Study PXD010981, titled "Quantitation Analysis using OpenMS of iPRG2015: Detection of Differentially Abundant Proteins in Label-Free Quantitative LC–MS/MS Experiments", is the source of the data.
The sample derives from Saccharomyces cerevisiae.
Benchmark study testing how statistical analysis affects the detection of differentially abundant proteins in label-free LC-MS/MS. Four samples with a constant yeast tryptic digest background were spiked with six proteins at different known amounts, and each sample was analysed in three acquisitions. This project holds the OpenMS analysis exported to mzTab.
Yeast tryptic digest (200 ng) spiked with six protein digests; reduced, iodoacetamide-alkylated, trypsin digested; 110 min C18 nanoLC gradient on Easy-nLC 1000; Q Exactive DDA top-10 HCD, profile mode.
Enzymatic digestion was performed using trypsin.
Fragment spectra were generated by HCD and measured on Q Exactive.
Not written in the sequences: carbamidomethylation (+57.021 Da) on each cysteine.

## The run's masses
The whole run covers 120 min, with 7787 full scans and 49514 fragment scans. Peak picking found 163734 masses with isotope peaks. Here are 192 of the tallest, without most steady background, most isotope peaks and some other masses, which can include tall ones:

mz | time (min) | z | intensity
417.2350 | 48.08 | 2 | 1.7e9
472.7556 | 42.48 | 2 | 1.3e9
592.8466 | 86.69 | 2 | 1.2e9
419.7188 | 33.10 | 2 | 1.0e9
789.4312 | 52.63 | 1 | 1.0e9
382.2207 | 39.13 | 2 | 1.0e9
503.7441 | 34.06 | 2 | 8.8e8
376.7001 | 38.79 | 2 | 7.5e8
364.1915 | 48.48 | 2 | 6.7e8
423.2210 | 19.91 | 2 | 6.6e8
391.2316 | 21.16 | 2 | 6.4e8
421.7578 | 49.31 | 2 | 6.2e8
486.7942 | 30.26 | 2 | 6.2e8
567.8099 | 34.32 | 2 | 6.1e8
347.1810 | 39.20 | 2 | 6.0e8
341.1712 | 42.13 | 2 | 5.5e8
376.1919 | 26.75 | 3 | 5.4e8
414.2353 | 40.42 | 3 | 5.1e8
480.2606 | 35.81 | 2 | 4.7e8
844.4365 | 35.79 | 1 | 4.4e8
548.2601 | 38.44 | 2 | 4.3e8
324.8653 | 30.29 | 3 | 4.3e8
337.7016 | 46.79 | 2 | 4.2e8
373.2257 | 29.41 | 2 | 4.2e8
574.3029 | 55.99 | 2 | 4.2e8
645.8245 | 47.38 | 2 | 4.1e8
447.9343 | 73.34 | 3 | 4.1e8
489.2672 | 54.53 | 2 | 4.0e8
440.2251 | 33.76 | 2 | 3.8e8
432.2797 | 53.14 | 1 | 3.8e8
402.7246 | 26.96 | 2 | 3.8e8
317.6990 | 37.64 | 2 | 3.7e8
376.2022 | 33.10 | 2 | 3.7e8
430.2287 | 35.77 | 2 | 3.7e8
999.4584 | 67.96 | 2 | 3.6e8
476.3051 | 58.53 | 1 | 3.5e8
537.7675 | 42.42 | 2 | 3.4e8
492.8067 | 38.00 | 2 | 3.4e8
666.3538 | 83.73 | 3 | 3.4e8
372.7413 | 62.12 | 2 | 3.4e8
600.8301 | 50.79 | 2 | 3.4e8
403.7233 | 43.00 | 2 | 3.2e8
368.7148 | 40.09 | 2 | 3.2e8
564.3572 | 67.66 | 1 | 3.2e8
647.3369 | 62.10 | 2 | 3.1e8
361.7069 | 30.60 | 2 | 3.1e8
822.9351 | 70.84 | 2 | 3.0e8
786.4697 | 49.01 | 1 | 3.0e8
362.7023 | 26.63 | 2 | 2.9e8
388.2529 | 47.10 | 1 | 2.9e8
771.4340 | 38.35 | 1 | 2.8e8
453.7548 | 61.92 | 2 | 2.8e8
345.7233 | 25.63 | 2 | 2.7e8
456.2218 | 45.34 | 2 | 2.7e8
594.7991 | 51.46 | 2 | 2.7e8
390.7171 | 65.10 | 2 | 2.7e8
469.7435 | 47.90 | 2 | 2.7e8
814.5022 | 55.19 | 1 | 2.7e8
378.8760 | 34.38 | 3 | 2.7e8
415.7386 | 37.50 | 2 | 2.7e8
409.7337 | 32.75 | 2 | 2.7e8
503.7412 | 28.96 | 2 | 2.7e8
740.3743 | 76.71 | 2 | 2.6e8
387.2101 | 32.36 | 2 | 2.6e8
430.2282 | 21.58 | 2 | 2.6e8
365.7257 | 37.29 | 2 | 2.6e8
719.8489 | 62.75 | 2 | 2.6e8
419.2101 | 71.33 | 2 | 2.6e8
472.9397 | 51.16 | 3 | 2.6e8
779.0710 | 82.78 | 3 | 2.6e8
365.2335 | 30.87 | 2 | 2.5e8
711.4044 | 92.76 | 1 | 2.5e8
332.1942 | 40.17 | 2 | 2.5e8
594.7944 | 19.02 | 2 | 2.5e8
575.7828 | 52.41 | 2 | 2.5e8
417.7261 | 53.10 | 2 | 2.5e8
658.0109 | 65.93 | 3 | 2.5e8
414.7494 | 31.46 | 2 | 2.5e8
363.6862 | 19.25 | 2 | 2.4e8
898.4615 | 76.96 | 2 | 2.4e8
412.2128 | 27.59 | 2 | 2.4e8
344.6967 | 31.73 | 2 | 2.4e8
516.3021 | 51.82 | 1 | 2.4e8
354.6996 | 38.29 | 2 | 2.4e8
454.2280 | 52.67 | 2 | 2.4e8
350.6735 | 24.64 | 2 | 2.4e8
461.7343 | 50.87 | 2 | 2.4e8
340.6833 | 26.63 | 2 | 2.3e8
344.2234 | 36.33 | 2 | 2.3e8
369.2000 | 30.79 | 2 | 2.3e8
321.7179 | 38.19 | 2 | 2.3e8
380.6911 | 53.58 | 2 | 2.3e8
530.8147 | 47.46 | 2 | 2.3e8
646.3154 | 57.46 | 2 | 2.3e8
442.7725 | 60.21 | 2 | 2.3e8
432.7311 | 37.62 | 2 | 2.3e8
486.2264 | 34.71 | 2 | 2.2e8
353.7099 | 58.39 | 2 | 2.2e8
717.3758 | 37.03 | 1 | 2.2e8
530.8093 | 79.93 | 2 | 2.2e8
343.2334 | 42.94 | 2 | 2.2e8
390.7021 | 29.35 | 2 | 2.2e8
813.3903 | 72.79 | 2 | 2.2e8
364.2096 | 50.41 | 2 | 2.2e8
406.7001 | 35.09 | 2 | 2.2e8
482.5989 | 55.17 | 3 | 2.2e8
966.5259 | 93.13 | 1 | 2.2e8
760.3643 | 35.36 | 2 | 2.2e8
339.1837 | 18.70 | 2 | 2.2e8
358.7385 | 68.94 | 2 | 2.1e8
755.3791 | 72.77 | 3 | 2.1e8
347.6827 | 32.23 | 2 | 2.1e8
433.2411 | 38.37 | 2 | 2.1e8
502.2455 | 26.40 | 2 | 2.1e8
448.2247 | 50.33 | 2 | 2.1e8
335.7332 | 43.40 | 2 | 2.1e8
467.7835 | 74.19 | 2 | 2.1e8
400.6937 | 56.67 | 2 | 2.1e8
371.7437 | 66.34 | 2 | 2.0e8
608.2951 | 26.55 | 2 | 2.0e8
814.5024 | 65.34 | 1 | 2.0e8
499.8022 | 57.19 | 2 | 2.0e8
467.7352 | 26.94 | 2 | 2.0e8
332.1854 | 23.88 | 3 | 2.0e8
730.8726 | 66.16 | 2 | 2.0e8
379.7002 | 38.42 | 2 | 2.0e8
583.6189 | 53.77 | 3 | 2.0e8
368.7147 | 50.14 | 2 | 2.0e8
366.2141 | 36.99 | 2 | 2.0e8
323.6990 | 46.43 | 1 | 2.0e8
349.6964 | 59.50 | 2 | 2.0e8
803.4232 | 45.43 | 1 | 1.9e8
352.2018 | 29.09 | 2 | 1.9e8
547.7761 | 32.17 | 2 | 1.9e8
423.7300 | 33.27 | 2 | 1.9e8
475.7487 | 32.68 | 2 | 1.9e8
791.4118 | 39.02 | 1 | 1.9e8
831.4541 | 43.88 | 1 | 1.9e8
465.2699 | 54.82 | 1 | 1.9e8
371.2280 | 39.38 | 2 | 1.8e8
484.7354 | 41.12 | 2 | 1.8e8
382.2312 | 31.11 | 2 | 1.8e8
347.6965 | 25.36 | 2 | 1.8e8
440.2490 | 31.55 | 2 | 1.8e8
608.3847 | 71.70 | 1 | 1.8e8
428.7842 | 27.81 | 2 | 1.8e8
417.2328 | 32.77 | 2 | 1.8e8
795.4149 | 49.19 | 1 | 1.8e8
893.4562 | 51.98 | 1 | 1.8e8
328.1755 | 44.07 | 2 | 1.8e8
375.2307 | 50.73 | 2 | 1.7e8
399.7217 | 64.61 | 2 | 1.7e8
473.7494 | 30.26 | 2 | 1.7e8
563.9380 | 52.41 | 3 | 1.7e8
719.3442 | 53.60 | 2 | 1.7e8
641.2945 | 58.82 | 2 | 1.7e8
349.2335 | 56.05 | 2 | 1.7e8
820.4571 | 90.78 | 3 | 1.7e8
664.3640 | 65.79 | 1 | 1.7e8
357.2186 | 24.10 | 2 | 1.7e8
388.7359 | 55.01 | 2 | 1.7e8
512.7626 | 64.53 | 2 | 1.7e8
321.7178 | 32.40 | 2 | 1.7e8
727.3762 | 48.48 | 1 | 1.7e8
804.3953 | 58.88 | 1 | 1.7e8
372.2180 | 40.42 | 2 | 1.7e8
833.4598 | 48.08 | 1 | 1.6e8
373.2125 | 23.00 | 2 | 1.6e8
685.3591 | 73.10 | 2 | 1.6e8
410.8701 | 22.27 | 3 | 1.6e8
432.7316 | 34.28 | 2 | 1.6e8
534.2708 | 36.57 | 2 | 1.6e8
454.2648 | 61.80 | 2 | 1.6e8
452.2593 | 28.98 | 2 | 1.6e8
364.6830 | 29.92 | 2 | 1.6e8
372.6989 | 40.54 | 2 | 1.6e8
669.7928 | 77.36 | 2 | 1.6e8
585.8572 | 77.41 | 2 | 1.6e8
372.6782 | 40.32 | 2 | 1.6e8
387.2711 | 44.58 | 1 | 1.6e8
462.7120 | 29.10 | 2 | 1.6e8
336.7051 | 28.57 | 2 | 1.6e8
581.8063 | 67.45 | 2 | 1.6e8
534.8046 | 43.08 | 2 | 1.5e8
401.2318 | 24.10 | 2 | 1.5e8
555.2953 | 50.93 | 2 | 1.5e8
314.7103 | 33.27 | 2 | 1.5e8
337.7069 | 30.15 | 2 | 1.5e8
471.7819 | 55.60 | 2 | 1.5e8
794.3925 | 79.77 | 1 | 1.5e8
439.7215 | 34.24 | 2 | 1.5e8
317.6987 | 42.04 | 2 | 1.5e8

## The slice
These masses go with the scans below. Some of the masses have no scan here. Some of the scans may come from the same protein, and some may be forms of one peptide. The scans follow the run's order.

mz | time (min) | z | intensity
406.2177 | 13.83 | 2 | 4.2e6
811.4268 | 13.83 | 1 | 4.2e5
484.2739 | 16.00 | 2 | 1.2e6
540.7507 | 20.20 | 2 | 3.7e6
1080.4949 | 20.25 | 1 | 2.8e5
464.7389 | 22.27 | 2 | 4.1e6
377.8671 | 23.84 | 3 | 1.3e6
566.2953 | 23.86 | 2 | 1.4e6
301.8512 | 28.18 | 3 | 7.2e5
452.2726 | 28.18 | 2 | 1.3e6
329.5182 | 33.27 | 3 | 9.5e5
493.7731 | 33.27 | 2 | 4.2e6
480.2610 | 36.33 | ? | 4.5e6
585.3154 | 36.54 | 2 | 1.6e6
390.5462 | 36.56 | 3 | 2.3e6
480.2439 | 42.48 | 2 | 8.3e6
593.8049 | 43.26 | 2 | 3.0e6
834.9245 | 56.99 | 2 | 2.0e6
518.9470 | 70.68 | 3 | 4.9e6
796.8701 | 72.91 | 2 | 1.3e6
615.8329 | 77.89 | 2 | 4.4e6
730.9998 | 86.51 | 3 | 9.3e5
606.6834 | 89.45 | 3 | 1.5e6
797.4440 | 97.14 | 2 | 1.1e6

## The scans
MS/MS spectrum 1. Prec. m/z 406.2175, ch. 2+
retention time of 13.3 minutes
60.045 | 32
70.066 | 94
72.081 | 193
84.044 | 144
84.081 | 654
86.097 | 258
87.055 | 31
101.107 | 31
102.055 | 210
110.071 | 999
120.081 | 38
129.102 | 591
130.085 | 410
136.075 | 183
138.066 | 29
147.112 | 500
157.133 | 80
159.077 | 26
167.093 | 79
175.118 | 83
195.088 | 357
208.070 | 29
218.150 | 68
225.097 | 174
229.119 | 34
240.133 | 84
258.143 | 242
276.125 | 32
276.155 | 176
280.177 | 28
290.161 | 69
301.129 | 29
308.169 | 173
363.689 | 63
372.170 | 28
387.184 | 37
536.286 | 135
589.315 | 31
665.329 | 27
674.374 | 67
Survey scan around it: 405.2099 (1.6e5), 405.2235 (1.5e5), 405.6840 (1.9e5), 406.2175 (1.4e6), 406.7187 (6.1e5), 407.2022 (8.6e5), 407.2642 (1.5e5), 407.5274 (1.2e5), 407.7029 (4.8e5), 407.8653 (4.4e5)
Top hit: HGIVEEK
Estimated probability: 99%
From: Translationally-controlled tumor protein homolog (TMA19, P35691)
Ions assigned:
110.071 imm. H
84.081 imm. K-NH3
129.102 y1-H2O
147.112 y1
130.085 y1-NH3
195.088 b2
86.097 imm. L/I
258.143 y2-H2O
102.055 imm. E
72.081 imm. V
276.155 y2
308.169 b3
84.044 imm. E-H2O
536.286 b5
167.093 a2
290.161 b3-H2O
674.374 y6
387.184 y3-H2O
229.119 int. VE
101.107 imm. K
280.177 a3
665.329 b6

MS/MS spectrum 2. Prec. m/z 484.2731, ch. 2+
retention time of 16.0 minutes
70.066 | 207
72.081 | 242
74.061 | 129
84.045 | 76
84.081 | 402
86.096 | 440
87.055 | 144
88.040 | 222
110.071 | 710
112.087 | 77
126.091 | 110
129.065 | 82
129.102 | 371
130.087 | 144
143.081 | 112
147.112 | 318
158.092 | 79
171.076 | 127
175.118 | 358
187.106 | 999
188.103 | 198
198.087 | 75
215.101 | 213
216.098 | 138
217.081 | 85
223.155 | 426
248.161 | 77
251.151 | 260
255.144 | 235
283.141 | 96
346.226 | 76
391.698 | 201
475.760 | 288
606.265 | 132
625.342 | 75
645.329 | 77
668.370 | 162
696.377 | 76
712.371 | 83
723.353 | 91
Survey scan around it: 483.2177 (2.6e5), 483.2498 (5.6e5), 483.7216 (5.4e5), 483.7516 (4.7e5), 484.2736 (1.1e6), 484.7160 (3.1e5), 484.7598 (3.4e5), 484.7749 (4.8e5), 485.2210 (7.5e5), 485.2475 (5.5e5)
Top hit: no confident match

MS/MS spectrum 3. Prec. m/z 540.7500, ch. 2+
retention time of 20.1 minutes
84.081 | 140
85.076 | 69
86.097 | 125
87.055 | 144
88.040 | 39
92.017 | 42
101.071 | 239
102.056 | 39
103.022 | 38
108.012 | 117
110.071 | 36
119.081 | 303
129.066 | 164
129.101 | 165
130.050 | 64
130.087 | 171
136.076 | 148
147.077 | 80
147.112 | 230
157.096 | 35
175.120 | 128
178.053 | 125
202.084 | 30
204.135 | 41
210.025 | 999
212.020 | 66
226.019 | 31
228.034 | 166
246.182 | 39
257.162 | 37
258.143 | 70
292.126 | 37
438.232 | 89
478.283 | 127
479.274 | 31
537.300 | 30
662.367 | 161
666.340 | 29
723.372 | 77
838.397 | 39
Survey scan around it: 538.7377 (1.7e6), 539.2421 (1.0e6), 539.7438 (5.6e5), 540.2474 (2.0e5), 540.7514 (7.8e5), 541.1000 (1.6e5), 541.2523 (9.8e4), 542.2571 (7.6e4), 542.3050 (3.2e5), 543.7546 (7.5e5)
Top hit: GANDGEVYQK
Estimated probability: 99%
From: Proteasome subunit alpha type-3 (PRE9, P23638)
Ions assigned:
101.071 a2
147.112 y1
130.087 y1-NH3
129.101 y1-H2O
129.066 b2
136.076 imm. Y
87.055 imm. N
84.081 imm. K-NH3
438.232 y3
723.372 y6
258.143 y2-NH3
88.040 imm. D
838.397 y7
102.056 imm. E
257.162 y2-H2O
537.300 y4
666.340 y5

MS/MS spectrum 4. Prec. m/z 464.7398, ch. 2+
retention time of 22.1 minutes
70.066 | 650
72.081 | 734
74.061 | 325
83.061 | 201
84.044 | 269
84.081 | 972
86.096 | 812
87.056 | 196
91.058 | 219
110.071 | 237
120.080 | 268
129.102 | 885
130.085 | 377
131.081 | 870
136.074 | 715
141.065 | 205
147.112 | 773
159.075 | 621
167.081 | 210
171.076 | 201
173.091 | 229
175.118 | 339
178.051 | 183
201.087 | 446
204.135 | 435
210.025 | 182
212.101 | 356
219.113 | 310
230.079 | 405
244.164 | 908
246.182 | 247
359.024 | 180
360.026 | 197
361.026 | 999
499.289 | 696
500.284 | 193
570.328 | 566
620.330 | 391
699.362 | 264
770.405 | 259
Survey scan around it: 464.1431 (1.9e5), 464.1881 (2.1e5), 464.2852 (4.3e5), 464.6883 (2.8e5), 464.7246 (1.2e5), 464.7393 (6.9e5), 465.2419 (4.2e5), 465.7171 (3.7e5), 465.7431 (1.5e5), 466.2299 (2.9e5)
Top hit: ASAEAPSAPK
Estimated probability: 99%
From: Epsin-3 (ENT3, P47160)
Ions assigned:
84.081 imm. K-NH3
244.164 y2
129.102 y1-H2O
131.081 a2
147.112 y1
499.289 y5
70.066 imm. P
159.075 b2
570.328 y6
130.085 y1-NH3
212.101 b3-H2O
84.044 imm. E-H2O
699.362 y7
770.405 y8
141.065 b2-H2O

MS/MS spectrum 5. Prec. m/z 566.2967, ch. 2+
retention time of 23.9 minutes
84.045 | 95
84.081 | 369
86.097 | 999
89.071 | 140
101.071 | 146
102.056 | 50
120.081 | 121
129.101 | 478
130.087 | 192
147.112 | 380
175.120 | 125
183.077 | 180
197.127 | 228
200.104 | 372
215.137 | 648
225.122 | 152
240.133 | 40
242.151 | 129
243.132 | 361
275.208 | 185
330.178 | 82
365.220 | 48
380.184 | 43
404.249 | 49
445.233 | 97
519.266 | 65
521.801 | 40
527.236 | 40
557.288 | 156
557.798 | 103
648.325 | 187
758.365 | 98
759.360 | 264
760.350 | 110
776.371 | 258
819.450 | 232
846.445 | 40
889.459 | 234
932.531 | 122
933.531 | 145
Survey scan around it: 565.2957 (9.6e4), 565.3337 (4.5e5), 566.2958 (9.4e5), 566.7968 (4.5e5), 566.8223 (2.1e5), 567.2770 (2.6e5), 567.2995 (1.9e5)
Top hit: ELIQEDEKK
Estimated probability: 99%
From: Epsin-3 (ENT3, P47160)
Ions assigned:
86.097 imm. L/I
215.137 a2
129.101 y1-H2O
147.112 y1
84.081 imm. K-NH3
243.132 b2
776.371 y6
889.459 y7
130.087 y1-NH3
648.325 y5
275.208 y2
557.288 prec-H2O^2+
225.122 b2-H2O
101.071 imm. Q
242.151 int. IQ
758.365 y6-H2O
445.233 y7^2+
84.045 imm. E-H2O
102.056 a1
404.249 y3
380.184 y6-NH3^2+

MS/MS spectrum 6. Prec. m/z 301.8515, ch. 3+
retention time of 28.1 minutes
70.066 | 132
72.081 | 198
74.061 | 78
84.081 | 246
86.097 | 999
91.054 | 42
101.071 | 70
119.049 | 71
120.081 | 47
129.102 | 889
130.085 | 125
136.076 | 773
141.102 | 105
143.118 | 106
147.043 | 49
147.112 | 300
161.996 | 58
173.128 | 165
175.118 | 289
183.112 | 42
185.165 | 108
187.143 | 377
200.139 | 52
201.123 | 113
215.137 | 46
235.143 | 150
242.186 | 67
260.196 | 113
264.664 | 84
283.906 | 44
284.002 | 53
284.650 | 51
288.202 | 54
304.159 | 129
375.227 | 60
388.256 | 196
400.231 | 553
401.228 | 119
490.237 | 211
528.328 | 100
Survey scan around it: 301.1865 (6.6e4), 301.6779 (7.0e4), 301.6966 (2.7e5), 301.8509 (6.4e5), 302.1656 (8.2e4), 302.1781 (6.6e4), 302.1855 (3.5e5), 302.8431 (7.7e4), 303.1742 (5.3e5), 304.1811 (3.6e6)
Top hit: YVLKPQR
Estimated probability: 90%
From: Glutathione synthetase GSH2 (GSH2, Q08220)
Ions assigned:
86.097 imm. L/I
136.076 imm. Y
400.231 y3
175.118 y1
84.081 imm. K-NH3
72.081 imm. V
235.143 a2
70.066 imm. P
528.328 y4
264.664 y4^2+
101.071 imm. Q
242.186 int. LK

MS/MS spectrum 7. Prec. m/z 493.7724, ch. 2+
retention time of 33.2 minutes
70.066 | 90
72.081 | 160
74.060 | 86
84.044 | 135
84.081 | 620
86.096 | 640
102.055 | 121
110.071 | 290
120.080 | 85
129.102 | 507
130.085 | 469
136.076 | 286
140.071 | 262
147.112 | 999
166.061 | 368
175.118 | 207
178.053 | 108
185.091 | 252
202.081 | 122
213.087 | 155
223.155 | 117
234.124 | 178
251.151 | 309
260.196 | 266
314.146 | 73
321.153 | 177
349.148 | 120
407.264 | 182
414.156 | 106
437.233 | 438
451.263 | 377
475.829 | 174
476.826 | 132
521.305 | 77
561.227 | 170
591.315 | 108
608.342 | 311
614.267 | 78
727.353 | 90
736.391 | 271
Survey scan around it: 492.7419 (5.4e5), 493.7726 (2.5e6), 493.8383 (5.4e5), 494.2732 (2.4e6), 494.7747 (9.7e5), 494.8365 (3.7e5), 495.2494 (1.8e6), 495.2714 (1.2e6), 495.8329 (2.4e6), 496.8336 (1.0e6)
Top hit: IHAQNYLK
Estimated probability: 98%
From: Proteasome subunit alpha type-3 (PRE9, P23638)
Ions assigned:
147.112 y1
86.096 imm. L/I
84.081 imm. K-NH3
129.102 y1-H2O
130.085 y1-NH3
437.233 y7^2+
251.151 b2
110.071 imm. H
136.076 imm. Y
736.391 y6
260.196 y2
84.044 imm. Q-NH3
223.155 a2
727.353 b6
314.146 int. AQN

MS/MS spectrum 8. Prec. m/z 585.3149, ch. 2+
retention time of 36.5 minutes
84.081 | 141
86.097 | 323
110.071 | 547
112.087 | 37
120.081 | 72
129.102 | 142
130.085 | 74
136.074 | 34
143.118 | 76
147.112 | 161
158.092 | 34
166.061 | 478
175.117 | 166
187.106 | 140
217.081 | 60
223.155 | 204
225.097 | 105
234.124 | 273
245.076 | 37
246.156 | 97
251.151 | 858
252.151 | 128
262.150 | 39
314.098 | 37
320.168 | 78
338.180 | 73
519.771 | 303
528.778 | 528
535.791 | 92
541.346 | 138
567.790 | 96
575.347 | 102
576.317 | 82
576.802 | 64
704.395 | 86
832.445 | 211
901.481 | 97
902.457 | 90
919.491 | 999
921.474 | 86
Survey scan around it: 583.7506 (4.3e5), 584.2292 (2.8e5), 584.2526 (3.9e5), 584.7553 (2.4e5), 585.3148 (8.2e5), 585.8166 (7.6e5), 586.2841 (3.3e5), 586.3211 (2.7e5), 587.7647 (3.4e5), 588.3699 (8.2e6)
Top hit: IHSQESLLSR
Estimated probability: 99%
From: Signal recognition particle subunit SRP72 (SRP72, P38688)
Ions assigned:
919.491 y8
251.151 b2
110.071 imm. H
528.778 y9^2+
86.097 imm. L/I
519.771 y9-H2O^2+
832.445 y7
223.155 a2
175.117 y1
225.097 int. HS
575.347 y5
901.481 y8-H2O
902.457 y8-NH3
704.395 y6
576.317 prec-H2O^2+
320.168 b3-H2O
338.180 b3
576.802 prec-NH3^2+
217.081 int. ES
262.150 y2
112.087 imm. R-NH3
158.092 y1-NH3

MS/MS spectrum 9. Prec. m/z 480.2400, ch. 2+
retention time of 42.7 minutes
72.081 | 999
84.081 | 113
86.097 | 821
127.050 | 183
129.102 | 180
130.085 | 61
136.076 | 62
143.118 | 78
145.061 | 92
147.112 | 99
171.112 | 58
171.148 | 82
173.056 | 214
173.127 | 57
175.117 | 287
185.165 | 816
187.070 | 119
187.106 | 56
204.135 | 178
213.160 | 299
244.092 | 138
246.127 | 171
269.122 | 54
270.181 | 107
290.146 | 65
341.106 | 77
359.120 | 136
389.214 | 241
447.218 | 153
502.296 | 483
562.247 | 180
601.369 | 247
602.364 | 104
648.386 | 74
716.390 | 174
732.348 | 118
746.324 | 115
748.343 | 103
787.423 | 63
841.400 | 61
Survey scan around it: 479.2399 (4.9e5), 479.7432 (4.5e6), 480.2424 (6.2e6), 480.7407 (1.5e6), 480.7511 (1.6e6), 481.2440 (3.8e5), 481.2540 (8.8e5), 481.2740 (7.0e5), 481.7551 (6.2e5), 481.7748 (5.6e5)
Top hit: GDADVLVDR
Estimated probability: 99%
From: Signal recognition particle subunit SRP72 (SRP72, P38688)
Ions assigned:
72.081 imm. V
86.097 imm. L/I
185.165 int. VL-CO
502.296 y4
213.160 int. VL
175.117 y1
601.369 y5
389.214 y3
173.056 b2
716.390 y6
244.092 b3
359.120 b4
187.070 int. DA
145.061 a2
341.106 b4-H2O
290.146 y2
787.423 y7

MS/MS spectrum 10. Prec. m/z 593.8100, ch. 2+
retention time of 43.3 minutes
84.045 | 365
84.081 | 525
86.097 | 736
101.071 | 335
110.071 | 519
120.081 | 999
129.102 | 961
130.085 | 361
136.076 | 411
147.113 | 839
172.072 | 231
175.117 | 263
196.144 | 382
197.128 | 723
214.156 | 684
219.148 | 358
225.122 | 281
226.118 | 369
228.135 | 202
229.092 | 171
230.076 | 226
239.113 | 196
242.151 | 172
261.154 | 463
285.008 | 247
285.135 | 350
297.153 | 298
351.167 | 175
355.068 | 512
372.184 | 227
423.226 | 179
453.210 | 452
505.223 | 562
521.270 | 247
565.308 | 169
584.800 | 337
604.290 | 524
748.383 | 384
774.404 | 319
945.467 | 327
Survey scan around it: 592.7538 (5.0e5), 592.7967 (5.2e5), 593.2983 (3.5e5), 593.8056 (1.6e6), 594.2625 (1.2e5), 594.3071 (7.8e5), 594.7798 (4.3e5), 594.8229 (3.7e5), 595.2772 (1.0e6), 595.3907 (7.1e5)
Top hit: QLGNGLVDENK
Estimated probability: 90%
From: Nucleoporin NUP60 (NUP60, P39705)
Ions assigned:
129.102 y1-H2O
147.113 y1
86.097 imm. L/I
214.156 a2
505.223 y4
84.081 imm. K-NH3
604.290 y5
261.154 y2
453.210 b5-NH3
84.045 imm. E-H2O
130.085 y1-NH3
584.800 prec-H2O^2+
101.071 a1
945.467 y9
774.404 y7
225.122 b2-NH3
521.270 y10-NH3^2+
172.072 int. GN
372.184 y3-H2O
242.151 b2
229.092 int. GNG
565.308 b6-H2O

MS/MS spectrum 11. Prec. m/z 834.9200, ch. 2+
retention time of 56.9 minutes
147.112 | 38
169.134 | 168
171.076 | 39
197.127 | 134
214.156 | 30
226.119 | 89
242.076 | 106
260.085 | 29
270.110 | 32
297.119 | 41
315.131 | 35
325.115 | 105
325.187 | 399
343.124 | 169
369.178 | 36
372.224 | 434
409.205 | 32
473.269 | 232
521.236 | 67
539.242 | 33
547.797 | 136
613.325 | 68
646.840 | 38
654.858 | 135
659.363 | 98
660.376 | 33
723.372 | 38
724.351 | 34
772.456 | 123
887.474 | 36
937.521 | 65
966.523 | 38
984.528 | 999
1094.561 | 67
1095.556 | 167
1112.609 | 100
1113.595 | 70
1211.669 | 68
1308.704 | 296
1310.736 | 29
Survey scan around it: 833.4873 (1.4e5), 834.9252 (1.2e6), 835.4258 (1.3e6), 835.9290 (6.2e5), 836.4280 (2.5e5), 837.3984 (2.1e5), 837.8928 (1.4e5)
Top hit: GDSTPVQPDLSVTPQK
Estimated probability: 99%
From: Nucleoporin NUP60 (NUP60, P39705)
Ions assigned:
984.528 y9
372.224 y3
325.187 int. PVQ
1308.704 y12
473.269 y4
343.124 b4-H2O
169.134 int. PV-CO
1095.556 y10-NH3
547.797 y10-H2O^2+
654.858 y12^2+
197.127 int. PV
772.456 y7
242.076 b3-H2O
1112.609 y10
659.363 y6
226.119 int. QP
1211.669 y11
1094.561 y10-H2O
147.112 y1
966.523 y9-H2O
887.474 y8
539.242 b6-H2O
260.085 b3

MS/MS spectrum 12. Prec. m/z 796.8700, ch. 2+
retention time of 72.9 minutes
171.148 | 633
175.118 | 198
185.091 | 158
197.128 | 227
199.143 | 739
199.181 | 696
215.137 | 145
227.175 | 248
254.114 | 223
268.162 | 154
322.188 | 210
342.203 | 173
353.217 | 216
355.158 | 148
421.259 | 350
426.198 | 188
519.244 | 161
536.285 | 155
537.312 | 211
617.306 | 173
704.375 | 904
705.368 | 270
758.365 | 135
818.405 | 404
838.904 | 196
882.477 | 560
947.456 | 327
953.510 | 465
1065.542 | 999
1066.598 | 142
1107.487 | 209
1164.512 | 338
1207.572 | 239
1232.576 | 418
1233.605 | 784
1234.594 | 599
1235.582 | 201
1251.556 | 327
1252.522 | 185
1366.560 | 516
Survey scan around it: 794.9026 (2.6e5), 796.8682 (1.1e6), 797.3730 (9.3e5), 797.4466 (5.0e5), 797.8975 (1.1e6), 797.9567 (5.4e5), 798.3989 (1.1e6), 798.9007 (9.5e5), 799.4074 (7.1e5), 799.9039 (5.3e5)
Top hit: LLDSGCENPADVFR
Estimated probability: 99%
From: Signal recognition particle subunit SRP72 (SRP72, P38688)
Ions assigned:
704.375 y6
199.181 a2
1366.560 y12
818.405 y7
421.259 y3
1164.512 y10
947.456 y8
1251.556 y11
227.175 b2
322.188 y2
1107.487 y9
175.118 y1
342.203 b3
536.285 y4

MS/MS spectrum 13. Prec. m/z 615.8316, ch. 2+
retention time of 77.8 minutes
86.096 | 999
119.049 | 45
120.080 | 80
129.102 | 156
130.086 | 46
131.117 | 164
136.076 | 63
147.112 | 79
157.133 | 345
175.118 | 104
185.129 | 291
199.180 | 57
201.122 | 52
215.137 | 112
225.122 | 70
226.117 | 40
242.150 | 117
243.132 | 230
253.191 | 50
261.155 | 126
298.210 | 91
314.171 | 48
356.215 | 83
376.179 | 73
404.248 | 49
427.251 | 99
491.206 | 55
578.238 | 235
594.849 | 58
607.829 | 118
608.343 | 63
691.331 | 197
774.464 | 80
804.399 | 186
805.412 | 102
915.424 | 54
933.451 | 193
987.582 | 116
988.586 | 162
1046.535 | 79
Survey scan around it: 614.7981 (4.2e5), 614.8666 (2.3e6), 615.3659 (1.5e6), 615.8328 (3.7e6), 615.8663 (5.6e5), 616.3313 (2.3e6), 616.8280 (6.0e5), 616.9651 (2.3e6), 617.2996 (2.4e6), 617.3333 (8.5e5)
Top hit: ALIELLSDDNK
Estimated probability: 99%
From: Epsin-3 (ENT3, P47160)
Ions assigned:
86.096 imm. L/I
157.133 a2
185.129 b2
578.238 y5
243.132 int. IE
691.331 y6
933.451 y8
804.399 y7
129.102 y1-H2O
261.155 y2
215.137 int. IE-CO
427.251 b4
298.210 b3
356.215 int. LIE
1046.535 y9
147.112 y1
376.179 y3
225.122 int. IE-H2O
491.206 y4
915.424 y8-H2O
201.122 int. LS
130.086 y1-NH3

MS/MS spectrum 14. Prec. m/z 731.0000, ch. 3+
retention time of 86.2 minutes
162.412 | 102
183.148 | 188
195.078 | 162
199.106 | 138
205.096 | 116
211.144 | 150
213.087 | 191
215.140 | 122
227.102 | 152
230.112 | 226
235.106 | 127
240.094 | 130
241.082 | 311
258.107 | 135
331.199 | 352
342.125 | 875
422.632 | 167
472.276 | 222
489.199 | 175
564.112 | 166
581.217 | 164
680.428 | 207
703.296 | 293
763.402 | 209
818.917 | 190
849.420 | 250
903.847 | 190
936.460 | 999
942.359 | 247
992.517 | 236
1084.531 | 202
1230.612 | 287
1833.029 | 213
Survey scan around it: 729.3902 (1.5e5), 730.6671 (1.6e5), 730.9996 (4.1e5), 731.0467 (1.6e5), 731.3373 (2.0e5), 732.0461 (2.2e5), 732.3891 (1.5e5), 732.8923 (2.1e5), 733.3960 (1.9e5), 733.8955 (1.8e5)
Top hit: QEPEDFVDFFSSESSKPSK via the M+1 peak
Estimated probability: 90%
From: Epsin-3 (ENT3, P47160)
Ions assigned:
936.460 y9
342.125 int. PED
331.199 y3
241.082 b2-NH3
1230.612 y11
849.420 y8
230.112 a2
489.199 int. PEDF
581.217 b5-H2O
258.107 b2
240.094 b2-H2O

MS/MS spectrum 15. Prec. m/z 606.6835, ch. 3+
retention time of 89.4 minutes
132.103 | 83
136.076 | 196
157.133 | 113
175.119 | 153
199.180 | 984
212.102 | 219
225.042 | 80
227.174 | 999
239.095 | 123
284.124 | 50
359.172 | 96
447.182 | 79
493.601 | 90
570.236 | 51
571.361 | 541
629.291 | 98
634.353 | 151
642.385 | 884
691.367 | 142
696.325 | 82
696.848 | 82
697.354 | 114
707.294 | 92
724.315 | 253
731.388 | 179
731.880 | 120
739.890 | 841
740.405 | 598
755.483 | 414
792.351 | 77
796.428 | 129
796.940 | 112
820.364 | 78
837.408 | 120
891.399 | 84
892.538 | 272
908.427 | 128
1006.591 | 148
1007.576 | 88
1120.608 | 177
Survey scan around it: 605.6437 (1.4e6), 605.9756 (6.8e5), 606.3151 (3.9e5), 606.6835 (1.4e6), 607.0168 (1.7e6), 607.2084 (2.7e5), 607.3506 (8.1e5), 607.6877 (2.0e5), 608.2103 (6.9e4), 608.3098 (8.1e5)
Top hit: LLIPNFNNHIAPSVLR
Estimated probability: 99%
From: E3 ubiquitin-protein ligase HUL5 (HUL5, P53119)
Ions assigned:
227.174 b2
199.180 a2
642.385 y6
739.890 y13^2+
571.361 y5
755.483 y7
892.538 y8
724.315 int. PNFNNH
212.102 int. PN
731.388 y13-NH3^2+
1120.608 y10
175.119 y1
634.353 y11^2+
1006.591 y9
691.367 y12^2+
796.428 y14^2+
359.172 int. PNF
493.601 y13^3+

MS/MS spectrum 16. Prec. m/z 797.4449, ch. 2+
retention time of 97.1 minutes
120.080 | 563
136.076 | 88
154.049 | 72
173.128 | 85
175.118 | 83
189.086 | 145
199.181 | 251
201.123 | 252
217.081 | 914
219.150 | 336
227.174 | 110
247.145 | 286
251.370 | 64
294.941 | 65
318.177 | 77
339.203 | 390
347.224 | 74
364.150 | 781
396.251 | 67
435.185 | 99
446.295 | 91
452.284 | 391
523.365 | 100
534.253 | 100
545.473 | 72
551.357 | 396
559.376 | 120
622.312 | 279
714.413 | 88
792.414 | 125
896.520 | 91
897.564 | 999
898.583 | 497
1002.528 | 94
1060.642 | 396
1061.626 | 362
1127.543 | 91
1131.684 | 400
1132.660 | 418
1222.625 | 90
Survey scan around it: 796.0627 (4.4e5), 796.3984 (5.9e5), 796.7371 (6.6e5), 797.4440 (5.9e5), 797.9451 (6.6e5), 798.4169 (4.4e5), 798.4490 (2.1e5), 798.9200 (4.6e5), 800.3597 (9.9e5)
Top hit: SEFVAYPIQLVVTK
Estimated probability: 99%
From: ATP-dependent molecular chaperone HSP82 (HSP82, P02829)
Ions assigned:
897.564 y8
217.081 b2
364.150 b3
120.080 imm. F
1131.684 y10
551.357 int. PIQLV
1060.642 y9
452.284 int. PIQL
339.203 int. PIQ
219.150 int. FV-CO
247.145 int. FV
201.123 int. VT
189.086 a2
559.376 y5
534.253 b5
446.295 y4
136.076 imm. Y
173.128 int. VT-CO
318.177 int. FVA
347.224 y3

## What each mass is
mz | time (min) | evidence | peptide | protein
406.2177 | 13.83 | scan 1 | HGIVEEK | TMA19
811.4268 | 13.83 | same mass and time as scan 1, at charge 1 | HGIVEEK | TMA19
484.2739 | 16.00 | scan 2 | not assigned | -
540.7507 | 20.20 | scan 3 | GANDGEVYQK | PRE9
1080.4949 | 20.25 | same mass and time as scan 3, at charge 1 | GANDGEVYQK | PRE9
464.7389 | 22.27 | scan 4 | ASAEAPSAPK | ENT3
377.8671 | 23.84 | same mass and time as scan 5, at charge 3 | ELIQEDEKK | ENT3
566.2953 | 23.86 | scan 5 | ELIQEDEKK | ENT3
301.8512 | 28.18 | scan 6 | YVLKPQR | GSH2
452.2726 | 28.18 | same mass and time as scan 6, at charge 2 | YVLKPQR | GSH2
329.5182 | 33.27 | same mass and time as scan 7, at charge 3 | IHAQNYLK | PRE9
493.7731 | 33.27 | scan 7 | IHAQNYLK | PRE9
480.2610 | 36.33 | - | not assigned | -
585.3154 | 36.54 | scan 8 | IHSQESLLSR | SRP72
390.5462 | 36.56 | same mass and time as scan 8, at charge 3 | IHSQESLLSR | SRP72
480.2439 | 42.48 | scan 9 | GDADVLVDR | SRP72
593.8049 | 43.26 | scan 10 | QLGNGLVDENK | NUP60
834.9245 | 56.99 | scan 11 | GDSTPVQPDLSVTPQK | NUP60
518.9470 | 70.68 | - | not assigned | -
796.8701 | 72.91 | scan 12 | LLDSGCENPADVFR | SRP72
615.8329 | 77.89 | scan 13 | ALIELLSDDNK | ENT3
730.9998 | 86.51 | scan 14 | QEPEDFVDFFSSESSKPSK via the M+1 peak | ENT3
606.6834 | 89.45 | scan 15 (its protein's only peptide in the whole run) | LLIPNFNNHIAPSVLR | HUL5 (rests on one peptide)
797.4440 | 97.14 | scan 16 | SEFVAYPIQLVVTK | HSP82

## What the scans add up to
- Scans 3 and 7: 2 peptides of Proteasome subunit alpha type-3 (PRE9, P23638). These scans cover residues 93-100 and 219-228 of its 258 residues.
- Scans 4, 5, 13 and 14: 4 peptides of Epsin-3 (ENT3, P47160). These scans cover residues 142-152, 234-261 and 341-350 of its 408 residues.
- Scans 8, 9 and 12: 3 peptides of Signal recognition particle subunit SRP72 (SRP72, P38688). These scans cover residues 32-45, 328-337 and 494-502 of its 640 residues.
- Scans 10 and 11: 2 peptides of Nucleoporin NUP60 (NUP60, P39705). These scans cover residues 448-463 and 519-529 of its 539 residues.